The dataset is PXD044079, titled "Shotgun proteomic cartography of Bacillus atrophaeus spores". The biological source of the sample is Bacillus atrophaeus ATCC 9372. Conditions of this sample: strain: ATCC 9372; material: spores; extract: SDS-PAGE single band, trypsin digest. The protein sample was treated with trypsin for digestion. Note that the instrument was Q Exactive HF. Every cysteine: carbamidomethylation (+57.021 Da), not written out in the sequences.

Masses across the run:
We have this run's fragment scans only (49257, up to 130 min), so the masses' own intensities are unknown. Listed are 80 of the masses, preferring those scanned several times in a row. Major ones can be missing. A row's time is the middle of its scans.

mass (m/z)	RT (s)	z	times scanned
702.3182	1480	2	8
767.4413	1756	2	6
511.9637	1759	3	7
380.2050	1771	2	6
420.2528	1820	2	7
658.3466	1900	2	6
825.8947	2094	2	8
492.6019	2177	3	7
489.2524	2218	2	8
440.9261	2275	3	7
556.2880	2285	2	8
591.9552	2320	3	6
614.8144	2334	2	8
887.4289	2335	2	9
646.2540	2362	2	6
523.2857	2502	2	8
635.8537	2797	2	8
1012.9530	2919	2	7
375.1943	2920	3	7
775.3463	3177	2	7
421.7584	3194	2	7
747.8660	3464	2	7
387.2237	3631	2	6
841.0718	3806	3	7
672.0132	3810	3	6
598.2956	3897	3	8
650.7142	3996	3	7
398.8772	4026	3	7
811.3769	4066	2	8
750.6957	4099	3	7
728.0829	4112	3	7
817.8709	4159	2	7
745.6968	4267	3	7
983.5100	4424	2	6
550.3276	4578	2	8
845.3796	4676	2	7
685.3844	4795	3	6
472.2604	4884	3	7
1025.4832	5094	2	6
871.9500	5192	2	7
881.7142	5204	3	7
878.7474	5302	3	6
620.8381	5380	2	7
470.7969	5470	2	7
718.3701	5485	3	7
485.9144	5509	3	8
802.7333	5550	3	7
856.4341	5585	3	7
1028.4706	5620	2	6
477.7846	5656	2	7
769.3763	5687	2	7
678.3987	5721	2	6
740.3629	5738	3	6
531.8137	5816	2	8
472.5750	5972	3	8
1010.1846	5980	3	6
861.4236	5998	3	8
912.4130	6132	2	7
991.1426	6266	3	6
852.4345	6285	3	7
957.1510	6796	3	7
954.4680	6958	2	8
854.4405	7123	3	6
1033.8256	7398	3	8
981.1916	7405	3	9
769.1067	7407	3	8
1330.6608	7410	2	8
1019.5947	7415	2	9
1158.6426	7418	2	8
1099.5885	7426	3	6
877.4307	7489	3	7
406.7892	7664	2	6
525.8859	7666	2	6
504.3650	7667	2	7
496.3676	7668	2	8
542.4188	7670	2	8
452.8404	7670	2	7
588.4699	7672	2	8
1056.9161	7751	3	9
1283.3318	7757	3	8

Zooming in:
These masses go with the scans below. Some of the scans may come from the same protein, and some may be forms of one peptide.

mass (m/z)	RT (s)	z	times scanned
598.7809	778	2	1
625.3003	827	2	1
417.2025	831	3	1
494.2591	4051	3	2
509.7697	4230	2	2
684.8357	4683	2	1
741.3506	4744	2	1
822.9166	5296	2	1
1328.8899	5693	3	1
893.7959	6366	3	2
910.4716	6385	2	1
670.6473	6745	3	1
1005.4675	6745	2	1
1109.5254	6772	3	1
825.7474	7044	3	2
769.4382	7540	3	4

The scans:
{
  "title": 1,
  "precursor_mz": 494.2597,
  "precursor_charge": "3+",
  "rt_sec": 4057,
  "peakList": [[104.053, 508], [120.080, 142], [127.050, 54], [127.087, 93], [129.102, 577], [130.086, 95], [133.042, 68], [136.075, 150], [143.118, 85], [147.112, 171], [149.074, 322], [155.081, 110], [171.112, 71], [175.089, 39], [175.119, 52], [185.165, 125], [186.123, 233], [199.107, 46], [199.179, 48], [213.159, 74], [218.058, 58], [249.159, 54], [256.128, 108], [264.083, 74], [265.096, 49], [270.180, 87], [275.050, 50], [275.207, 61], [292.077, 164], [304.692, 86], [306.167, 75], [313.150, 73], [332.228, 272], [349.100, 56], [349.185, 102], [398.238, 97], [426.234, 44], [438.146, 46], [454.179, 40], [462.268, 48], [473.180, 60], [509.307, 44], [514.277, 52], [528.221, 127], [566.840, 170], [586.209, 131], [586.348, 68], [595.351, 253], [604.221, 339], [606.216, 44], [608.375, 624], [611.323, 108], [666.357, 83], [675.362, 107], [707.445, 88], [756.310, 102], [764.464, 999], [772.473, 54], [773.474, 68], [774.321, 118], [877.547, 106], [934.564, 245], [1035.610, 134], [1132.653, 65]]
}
Peak labels:
- imm(M), 104.053
- internal GP-CO, 127.087
- y_1-H2O, 129.102
- y_1-NH3, 130.086
- imm(C(cam)), 133.042
- imm(Y), 136.075
- internal GI-CO, 143.118
- y_1, 147.112
- internal GP, 155.081
- internal GI, 171.112
- internal VL-CO, 185.165
- internal GK, 186.123
- internal PT, 199.107
- internal VL, 213.159
- internal CG, 218.058
- internal GPT, 256.128
- a_2, 264.083
- internal IGV, 270.180
- y_2, 275.207
- b_2, 292.077
- y_5(2+), 304.692
- internal GPTG, 313.150
- y_3, 332.228
- b_3, 349.100
- internal YGK, 349.185
- internal PTGIG, 426.234
- internal LYGK, 462.268
- y_10-H2O(2+), 509.307
- y_11(2+), 566.840
- b_6-H2O, 586.209
- y_12-H2O(2+), 586.348
- y_12(2+), 595.351
- b_6, 604.221
- y_5, 608.375
- y_13-H2O(2+), 666.357
- y_13(2+), 675.362
- y_6, 707.445
- b_8-H2O, 756.310
- y_7, 764.464
- b_8, 774.321
- y_8, 877.547
- y_9, 934.564
- y_10, 1035.610
- y_11, 1132.653
What it could be:
#1 MCGPTGIGVLYGKK [99%]

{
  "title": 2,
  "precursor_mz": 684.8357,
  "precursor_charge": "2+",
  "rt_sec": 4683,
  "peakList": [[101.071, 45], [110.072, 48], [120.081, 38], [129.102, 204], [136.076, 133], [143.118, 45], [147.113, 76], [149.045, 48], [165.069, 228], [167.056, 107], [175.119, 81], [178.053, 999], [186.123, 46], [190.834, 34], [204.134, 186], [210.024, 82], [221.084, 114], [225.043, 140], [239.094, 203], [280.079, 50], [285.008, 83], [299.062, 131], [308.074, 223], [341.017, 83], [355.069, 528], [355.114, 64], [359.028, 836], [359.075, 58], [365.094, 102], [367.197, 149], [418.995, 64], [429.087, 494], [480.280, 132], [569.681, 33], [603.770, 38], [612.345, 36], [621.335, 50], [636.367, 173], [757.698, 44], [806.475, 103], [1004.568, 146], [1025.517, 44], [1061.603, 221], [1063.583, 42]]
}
Peak labels:
- y_1-H2O, 129.102
- imm(Y), 136.076
- y_1, 147.113
- y_2-H2O, 186.123
- y_2, 204.134
- a_2, 280.079
- b_2, 308.074
- b_3, 365.094
- y_3, 367.197
- y_4, 480.280
- y_6, 636.367
- y_8, 806.475
- y_10, 1004.568
- y_11, 1061.603
What it could be:
#1 M[Oxidation]CGPTGIGVLYGK [99%]

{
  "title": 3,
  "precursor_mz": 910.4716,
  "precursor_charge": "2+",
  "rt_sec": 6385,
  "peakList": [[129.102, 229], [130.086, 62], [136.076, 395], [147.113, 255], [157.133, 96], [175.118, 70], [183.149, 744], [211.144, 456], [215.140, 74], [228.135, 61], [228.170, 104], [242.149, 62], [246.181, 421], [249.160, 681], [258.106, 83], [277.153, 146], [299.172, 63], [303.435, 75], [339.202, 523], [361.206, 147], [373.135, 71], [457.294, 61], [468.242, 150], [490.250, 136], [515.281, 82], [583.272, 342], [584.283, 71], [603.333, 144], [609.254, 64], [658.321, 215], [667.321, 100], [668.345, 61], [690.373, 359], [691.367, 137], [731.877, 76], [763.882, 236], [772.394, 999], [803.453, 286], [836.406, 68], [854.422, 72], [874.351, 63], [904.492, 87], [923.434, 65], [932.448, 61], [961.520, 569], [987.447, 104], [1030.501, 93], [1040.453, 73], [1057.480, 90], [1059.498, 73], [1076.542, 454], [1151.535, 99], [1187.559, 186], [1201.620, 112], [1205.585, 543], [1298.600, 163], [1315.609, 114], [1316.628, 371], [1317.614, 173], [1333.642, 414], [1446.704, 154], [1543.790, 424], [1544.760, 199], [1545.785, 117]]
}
Peak labels:
- y_1-H2O, 129.102
- y_1-NH3, 130.086
- imm(Y), 136.076
- y_1, 147.113
- internal IP-CO, 183.149
- internal IP, 211.144
- internal TL, 215.140
- y_2-H2O, 228.170
- internal LQ, 242.149
- y_2, 246.181
- a_2, 249.160
- internal QE, 258.106
- b_2, 277.153
- internal PLQ, 339.202
- y_3, 361.206
- internal QED, 373.135
- internal PLQE, 468.242
- y_4, 490.250
- internal PLQED, 583.272
- y_5, 603.333
- y_12-H2O(2+), 658.321
- y_12(2+), 667.321
- y_6, 690.373
- y_14-NH3(2+), 763.882
- y_14(2+), 772.394
- y_7, 803.453
- y_8, 904.492
- y_9, 961.520
- y_10, 1076.542
- y_11-H2O, 1187.559
- y_11, 1205.585
- y_12-NH3, 1316.628
- y_12, 1333.642
- y_14, 1543.790
What it could be:
#1 YIPLQEDGTLSLEDVK [99%]

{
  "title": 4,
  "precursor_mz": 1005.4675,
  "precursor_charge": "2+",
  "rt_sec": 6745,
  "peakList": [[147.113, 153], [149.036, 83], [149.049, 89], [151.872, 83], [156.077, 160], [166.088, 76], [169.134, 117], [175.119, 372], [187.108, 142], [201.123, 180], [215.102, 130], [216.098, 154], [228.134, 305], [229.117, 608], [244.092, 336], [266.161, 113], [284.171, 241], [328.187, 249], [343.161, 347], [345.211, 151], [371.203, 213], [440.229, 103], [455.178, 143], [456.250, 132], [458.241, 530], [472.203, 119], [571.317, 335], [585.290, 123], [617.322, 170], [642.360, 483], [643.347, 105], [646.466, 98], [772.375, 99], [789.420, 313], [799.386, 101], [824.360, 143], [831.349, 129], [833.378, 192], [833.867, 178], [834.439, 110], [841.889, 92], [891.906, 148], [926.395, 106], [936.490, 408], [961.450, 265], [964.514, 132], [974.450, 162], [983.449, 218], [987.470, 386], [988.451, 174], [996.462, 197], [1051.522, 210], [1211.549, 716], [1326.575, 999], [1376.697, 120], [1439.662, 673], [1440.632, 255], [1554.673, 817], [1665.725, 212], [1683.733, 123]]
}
Peak labels:
- y_1, 147.113
- internal DV-CO, 187.108
- a_2, 201.123
- internal DV, 215.102
- internal QD-CO, 216.098
- internal VQ, 228.134
- b_2, 229.117
- internal QD, 244.092
- y_2-H2O, 266.161
- y_2, 284.171
- b_3, 328.187
- internal DVQ, 343.161
- y_3, 371.203
- y_4-H2O, 440.229
- b_4, 456.250
- y_4, 458.241
- internal QDLD, 472.203
- y_5, 571.317
- y_6, 642.360
- y_7, 789.420
- b_7, 799.386
- y_14-NH3(2+), 833.378
- y_14(2+), 841.889
- y_8, 936.490
- precursor-H2O(2+), 996.462
- y_9, 1051.522
- y_10, 1211.549
- y_11, 1326.575
- y_12, 1439.662
- y_13, 1554.673
- y_14-NH3, 1665.725
What it could be:
#1 IDVQDLDCDFFALSSHK [99%]

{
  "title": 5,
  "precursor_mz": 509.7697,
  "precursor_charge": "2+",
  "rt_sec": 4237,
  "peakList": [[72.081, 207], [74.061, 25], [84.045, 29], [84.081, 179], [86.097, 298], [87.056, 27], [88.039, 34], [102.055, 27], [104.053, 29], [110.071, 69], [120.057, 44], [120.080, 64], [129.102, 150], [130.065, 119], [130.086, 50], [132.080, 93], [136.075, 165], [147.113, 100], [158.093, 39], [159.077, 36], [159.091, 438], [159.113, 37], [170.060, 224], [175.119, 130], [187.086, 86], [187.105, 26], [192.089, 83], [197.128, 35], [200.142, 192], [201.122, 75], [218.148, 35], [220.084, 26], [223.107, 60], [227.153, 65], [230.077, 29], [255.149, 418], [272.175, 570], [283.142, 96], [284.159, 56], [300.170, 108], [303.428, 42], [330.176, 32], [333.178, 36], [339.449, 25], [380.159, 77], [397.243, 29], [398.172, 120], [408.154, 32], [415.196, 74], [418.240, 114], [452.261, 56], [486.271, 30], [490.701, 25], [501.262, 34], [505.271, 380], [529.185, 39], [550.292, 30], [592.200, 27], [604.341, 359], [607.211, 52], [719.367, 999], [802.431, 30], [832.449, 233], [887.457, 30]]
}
Peak labels:
- imm(V), 72.081
- imm(T), 74.061
- imm(L/I), 86.097
- imm(D), 88.039
- y_1-NH3, 158.093
- internal SA, 159.077
- imm(W), 159.091
- internal VS-CO, 159.113
- y_1, 175.119
- internal VS, 187.105
- a_2, 272.175
- b_2, 300.170
- y_3-NH3, 330.176
- b_3, 415.196
- y_4, 418.240
- y_5, 505.271
- y_6, 604.341
- y_7, 719.367
- y_8, 832.449
What it could be:
#1 WLDVSATAR [99%]

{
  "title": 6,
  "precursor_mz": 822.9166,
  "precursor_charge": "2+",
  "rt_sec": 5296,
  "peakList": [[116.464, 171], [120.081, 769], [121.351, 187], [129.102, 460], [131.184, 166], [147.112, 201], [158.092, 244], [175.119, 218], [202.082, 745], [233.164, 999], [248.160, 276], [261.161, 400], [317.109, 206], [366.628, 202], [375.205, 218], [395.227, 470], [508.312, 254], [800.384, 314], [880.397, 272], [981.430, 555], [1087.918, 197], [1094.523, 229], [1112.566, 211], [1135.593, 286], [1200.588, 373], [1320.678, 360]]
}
Peak labels:
- imm(F), 120.081
- y_1-H2O, 129.102
- y_1, 147.112
- a_2, 233.164
- y_2, 248.160
- b_2, 261.161
- b_3, 375.205
- y_3, 395.227
- y_4, 508.312
- y_9, 1112.566
- y_10-CH4SO, 1135.593
- y_12-CH4SO, 1320.678
What it could be:
#1 FINASSM[Oxidation]QEIIFTK [99%]

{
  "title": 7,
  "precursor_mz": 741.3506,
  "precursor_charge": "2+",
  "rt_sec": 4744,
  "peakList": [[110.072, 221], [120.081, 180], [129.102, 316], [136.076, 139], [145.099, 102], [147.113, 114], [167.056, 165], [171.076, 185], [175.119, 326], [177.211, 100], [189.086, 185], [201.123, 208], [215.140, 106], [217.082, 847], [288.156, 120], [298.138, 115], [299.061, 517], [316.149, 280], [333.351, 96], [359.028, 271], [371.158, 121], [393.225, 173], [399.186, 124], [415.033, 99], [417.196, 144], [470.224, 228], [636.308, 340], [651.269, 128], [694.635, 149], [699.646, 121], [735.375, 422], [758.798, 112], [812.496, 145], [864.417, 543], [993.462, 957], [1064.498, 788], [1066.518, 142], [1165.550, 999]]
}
Peak labels:
- imm(F), 120.081
- y_1, 175.119
- a_2, 189.086
- internal VT, 201.123
- b_2, 217.082
- a_3, 288.156
- b_3-H2O, 298.138
- b_3, 316.149
- y_3, 393.225
- b_4-H2O, 399.186
- b_4, 417.196
- b_5-H2O, 470.224
- y_5, 636.308
- y_6, 735.375
- y_7, 864.417
- y_8, 993.462
- y_9, 1064.498
- y_10, 1165.550
What it could be:
#1 TDVTAEEVNEAFR as its M+1 isotope [99%]

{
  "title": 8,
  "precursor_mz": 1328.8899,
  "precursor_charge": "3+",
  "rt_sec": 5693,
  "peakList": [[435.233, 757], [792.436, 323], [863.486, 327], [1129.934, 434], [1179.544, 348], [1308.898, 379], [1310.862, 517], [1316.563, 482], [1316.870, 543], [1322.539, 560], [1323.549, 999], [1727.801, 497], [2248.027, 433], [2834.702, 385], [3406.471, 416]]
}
Peak labels: no assignments
What it could be: no reliable match

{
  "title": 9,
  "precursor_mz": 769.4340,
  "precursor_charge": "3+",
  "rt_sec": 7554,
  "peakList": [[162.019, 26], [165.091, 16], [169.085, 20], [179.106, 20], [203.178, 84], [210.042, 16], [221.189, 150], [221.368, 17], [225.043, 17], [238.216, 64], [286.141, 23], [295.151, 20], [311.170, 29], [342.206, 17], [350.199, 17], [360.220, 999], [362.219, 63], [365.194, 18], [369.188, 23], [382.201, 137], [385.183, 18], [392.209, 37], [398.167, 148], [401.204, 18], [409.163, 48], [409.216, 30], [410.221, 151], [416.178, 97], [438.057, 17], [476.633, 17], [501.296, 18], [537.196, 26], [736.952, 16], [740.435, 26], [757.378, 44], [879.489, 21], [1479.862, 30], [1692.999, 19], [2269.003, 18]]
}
Peak labels: no assignments
What it could be: not identified

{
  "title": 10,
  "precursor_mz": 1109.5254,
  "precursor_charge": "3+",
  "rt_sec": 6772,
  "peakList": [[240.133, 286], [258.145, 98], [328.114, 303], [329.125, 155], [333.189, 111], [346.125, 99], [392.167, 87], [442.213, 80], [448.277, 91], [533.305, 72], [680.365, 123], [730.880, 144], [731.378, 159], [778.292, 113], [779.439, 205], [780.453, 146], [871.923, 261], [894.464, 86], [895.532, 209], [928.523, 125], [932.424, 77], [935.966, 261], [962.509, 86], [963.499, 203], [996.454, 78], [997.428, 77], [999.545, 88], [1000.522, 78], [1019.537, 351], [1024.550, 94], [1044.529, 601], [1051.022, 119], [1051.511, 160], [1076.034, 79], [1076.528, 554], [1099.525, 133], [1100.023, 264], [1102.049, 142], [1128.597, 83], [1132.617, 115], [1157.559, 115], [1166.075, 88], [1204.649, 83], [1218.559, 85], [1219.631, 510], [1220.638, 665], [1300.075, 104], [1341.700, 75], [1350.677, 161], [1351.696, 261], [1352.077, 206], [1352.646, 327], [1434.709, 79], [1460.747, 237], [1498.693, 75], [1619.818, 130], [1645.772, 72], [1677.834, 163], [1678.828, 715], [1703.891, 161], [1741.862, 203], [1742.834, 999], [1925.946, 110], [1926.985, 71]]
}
Peak labels: no assignments
What it could be: no peptide assigned

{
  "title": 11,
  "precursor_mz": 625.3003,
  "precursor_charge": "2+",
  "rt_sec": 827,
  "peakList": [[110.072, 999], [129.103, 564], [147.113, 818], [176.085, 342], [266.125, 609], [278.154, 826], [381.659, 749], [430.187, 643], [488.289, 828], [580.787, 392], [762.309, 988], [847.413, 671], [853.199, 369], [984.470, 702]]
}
Peak labels:
- imm(H), 110.072
- y_1-H2O, 129.103
- y_1, 147.113
- b_3, 266.125
- y_2, 278.154
- b_7(2+), 381.659
- b_8(2+), 430.187
- y_4, 488.289
- b_7, 762.309
- y_7, 847.413
- y_8, 984.470
What it could be:
#1 AGHHCAQPLMK [99%]

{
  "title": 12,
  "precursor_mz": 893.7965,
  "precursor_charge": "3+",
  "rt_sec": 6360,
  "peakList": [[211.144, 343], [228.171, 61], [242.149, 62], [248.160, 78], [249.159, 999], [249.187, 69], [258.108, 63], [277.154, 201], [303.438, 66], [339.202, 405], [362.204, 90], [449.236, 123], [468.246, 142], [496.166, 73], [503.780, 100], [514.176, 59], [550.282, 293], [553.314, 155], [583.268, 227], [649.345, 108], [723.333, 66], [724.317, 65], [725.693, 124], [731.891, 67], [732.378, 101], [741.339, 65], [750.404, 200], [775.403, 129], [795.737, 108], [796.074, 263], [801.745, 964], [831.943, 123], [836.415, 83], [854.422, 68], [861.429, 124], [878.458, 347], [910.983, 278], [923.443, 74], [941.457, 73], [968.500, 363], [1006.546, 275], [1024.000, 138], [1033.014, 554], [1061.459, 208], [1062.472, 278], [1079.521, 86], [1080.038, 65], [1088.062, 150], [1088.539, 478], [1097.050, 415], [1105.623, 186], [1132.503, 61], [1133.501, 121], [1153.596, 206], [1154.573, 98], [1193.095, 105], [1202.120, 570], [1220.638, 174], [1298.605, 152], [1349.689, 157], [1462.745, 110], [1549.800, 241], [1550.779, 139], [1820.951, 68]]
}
Relative to scan 3, this peptide measures about 859.44 Da heavier. Shared peaks include that scan's b_2. Moved by the same mass: scan 3's y_1 to 1006.546 (y_9 here), y_2 to 1105.623 (y_10 here), y_3 to 1220.638 (y_11 here), y_4 to 1349.689 (y_12 here), y_6 to 1549.800 (y_14 here).
Peak labels:
- internal IP, 211.144
- internal VK, 228.171
- internal LQ, 242.149
- y_2, 248.160
- a_2, 249.159
- internal QE, 258.108
- b_2, 277.154
- internal PLQ, 339.202
- y_3, 362.204
- y_4, 449.236
- internal PLQE, 468.246
- y_9(2+), 503.780
- y_5, 550.282
- y_10(2+), 553.314
- internal PLQED, 583.268
- y_6, 649.345
- y_13(2+), 731.891
- y_7-H2O, 732.378
- y_7, 750.404
- y_14(2+), 775.403
- y_22(3+), 801.745
- y_15(2+), 831.943
- y_8-NH3, 861.429
- y_8, 878.458
- y_17(2+), 910.983
- y_18(2+), 968.500
- y_9, 1006.546
- y_19-H2O(2+), 1024.000
- y_19(2+), 1033.014
- y_20-H2O(2+), 1088.062
- y_20-NH3(2+), 1088.539
- y_20(2+), 1097.050
- y_10, 1105.623
- y_21(2+), 1153.596
- y_22-H2O(2+), 1193.095
- y_22(2+), 1202.120
- y_11, 1220.638
- y_12, 1349.689
- y_14, 1549.800
- y_17, 1820.951
What it could be:
#1 YIPLQEDGTLSLEDVKQTVTSNTK [99%]

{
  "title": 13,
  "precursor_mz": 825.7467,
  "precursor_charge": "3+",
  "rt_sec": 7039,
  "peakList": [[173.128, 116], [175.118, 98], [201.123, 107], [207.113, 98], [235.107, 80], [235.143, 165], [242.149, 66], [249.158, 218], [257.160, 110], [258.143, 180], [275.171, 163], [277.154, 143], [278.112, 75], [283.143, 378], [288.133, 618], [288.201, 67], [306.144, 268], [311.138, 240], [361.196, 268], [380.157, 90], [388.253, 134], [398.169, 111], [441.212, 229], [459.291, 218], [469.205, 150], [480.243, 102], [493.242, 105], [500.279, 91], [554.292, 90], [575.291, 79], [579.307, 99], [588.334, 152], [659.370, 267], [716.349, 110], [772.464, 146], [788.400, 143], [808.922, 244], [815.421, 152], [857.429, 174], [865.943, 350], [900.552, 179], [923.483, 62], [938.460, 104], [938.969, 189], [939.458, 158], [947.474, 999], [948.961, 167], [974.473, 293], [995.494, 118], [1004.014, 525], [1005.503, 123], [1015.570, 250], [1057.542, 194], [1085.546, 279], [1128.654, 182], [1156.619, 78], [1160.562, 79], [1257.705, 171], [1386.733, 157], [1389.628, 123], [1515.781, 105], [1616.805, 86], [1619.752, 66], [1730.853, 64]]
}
Peak labels:
- internal SF-CO, 207.113
- internal SF, 235.107
- internal LQ, 242.149
- internal YL-CO, 249.158
- y_2-H2O, 257.160
- y_2-NH3, 258.143
- y_2, 275.171
- internal YL, 277.154
- internal YN, 278.112
- internal FY-CO, 283.143
- b_3-H2O, 288.133
- b_3, 306.144
- internal FY, 311.138
- internal SFY-H2O, 380.157
- y_3, 388.253
- internal SFY, 398.169
- a_4, 441.212
- y_4, 459.291
- b_4, 469.205
- y_5, 588.334
- y_6, 659.370
- y_7, 772.464
- y_14(2+), 808.922
- y_15-NH3(2+), 857.429
- y_15(2+), 865.943
- y_8, 900.552
- y_16-H2O(2+), 938.460
- y_16-NH3(2+), 938.969
- y_16(2+), 947.474
- y_17-NH3(2+), 995.494
- y_17(2+), 1004.014
- y_9, 1015.570
- y_18(2+), 1085.546
- y_10, 1128.654
- y_11, 1257.705
- y_12, 1386.733
- y_13, 1515.781
- y_15, 1730.853
What it could be:
#1 ASFYLYNTEEEIDKLAEALQK [99%]
Apparently also in the isolation window: YVDNWWNVVDWR (2+, m/z 826.39): y_1 175.118, y_2 361.196, y_4 575.291, y_6 788.400, y_8 1160.562, y_10 1389.628

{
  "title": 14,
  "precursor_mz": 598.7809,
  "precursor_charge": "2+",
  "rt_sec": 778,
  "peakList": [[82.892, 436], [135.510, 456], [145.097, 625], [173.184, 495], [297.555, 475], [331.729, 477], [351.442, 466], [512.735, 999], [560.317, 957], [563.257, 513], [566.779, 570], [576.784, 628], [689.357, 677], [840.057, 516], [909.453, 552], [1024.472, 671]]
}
Peak labels:
- a_2, 145.097
- y_9(2+), 512.735
- y_5, 560.317
- y_10(2+), 563.257
- y_6, 689.357
- y_8, 909.453
- y_9, 1024.472
What it could be:
#1 ATDGYEGAREK [99%]

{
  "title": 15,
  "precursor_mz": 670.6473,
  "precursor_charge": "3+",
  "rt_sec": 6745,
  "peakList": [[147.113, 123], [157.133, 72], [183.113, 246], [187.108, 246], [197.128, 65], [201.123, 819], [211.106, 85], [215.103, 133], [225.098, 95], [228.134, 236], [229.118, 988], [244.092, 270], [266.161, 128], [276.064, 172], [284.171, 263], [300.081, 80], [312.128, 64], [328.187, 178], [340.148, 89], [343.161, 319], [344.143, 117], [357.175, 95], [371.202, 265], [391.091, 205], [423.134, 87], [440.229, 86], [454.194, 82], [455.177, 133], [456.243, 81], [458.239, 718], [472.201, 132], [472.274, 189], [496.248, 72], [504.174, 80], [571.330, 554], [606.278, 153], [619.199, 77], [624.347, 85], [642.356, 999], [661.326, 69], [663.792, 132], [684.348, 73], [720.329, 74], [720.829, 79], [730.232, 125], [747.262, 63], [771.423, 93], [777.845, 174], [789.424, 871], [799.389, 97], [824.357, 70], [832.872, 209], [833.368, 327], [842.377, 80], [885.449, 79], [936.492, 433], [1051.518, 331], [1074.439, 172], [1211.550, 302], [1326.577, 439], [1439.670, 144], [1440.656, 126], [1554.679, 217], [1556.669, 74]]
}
The same neutral mass as scan 4, in a different charge state and at about the same time. The peaks in common include scan 4's y_6, y_7, y_8, y_9, y_10, y_11, y_12 and y_13.
Peak labels:
- y_1, 147.113
- internal DV-CO, 187.108
- a_2, 201.123
- b_2-H2O, 211.106
- internal DV, 215.103
- internal SH, 225.098
- internal VQ, 228.134
- b_2, 229.118
- internal QD, 244.092
- y_2-H2O, 266.161
- internal DC, 276.064
- y_2, 284.171
- internal SSH, 312.128
- b_3, 328.187
- internal DVQ, 343.161
- internal DLD, 344.143
- internal QDL, 357.175
- y_3, 371.202
- internal DCD, 391.091
- internal CDF, 423.134
- y_4-H2O, 440.229
- b_4, 456.243
- y_4, 458.239
- internal QDLD, 472.201
- internal DLDC, 504.174
- y_10(2+), 606.278
- y_6-H2O, 624.347
- y_6, 642.356
- y_11(2+), 663.792
- b_6, 684.348
- y_12(2+), 720.329
- y_12(2+) M+1, 720.829
- y_13(2+), 777.845
- y_7, 789.424
- b_7, 799.389
- y_14-H2O(2+), 832.872
- y_14-NH3(2+), 833.368
- y_8, 936.492
- y_9, 1051.518
- b_9, 1074.439
- y_10, 1211.550
- y_11, 1326.577
- y_12, 1439.670
- y_13, 1554.679
What it could be:
#1 IDVQDLDCDFFALSSHK [99%]

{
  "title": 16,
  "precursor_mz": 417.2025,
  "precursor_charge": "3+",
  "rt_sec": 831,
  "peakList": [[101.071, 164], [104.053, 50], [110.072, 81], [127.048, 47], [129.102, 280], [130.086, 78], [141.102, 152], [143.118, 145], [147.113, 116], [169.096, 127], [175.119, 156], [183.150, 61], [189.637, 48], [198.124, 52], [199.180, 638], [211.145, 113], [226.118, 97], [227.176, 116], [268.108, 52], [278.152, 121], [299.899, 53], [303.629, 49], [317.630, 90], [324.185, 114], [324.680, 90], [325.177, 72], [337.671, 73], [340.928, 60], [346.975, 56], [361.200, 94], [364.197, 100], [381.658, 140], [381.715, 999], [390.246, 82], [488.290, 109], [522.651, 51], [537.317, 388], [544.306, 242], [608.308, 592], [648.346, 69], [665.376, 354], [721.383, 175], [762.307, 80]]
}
Same neutral mass as scan 11, at another charge and at about the same time. Recurring here: that scan's b_7, b_7(2+), y_1, y_2 and y_4.
Peak labels:
- a_2, 101.071
- imm(M), 104.053
- imm(H), 110.072
- y_1-H2O, 129.102
- y_1-NH3, 130.086
- y_1, 147.113
- y_2, 278.152
- b_6(2+), 317.630
- b_7(2+), 381.658
- y_4, 488.290
- b_7, 762.307
What it could be:
#1 AGHHCAQPLMK [90%]

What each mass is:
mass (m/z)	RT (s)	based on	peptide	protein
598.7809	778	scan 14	ATDGYEGAREK	Cysteine desulfurase (A0ABM5M154)
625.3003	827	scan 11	AGHHCAQPLMK	Cysteine desulfurase (A0ABM5M154)
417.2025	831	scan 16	AGHHCAQPLMK	Cysteine desulfurase (A0ABM5M154)
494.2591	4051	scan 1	MCGPTGIGVLYGKK	Cysteine desulfurase (A0ABM5M154)
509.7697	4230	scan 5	WLDVSATAR	Cysteine desulfurase (A0ABM5M154)
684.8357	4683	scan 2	M[Oxidation]CGPTGIGVLYGK	Cysteine desulfurase (A0ABM5M154)
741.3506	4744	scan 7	TDVTAEEVNEAFR as its M+1 isotope	Glyceraldehyde-3-phosphate dehydrogenase (A0ABM5M091)
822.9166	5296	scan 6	FINASSM[Oxidation]QEIIFTK	Cysteine desulfurase (A0ABM5M154)
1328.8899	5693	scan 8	not assigned	-
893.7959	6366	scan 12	YIPLQEDGTLSLEDVKQTVTSNTK	Cysteine desulfurase (A0ABM5M154)
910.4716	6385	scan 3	YIPLQEDGTLSLEDVK	Cysteine desulfurase (A0ABM5M154)
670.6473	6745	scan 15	IDVQDLDCDFFALSSHK	Cysteine desulfurase (A0ABM5M154)
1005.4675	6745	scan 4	IDVQDLDCDFFALSSHK	Cysteine desulfurase (A0ABM5M154)
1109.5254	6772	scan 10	not assigned	-
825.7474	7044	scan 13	ASFYLYNTEEEIDKLAEALQK	Cysteine desulfurase (A0ABM5M154)
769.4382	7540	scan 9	not assigned	-

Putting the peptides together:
- Scans 1, 2, 3, 4, 5, 6, 11, 12, 13, 14, 15 and 16: 10 peptides of Cysteine desulfurase (BATR1942_14260, A0ABM5M154). These scans cover residues 63-73, 77-90, 141-164, 208-238 and 357-397 of its 406 residues.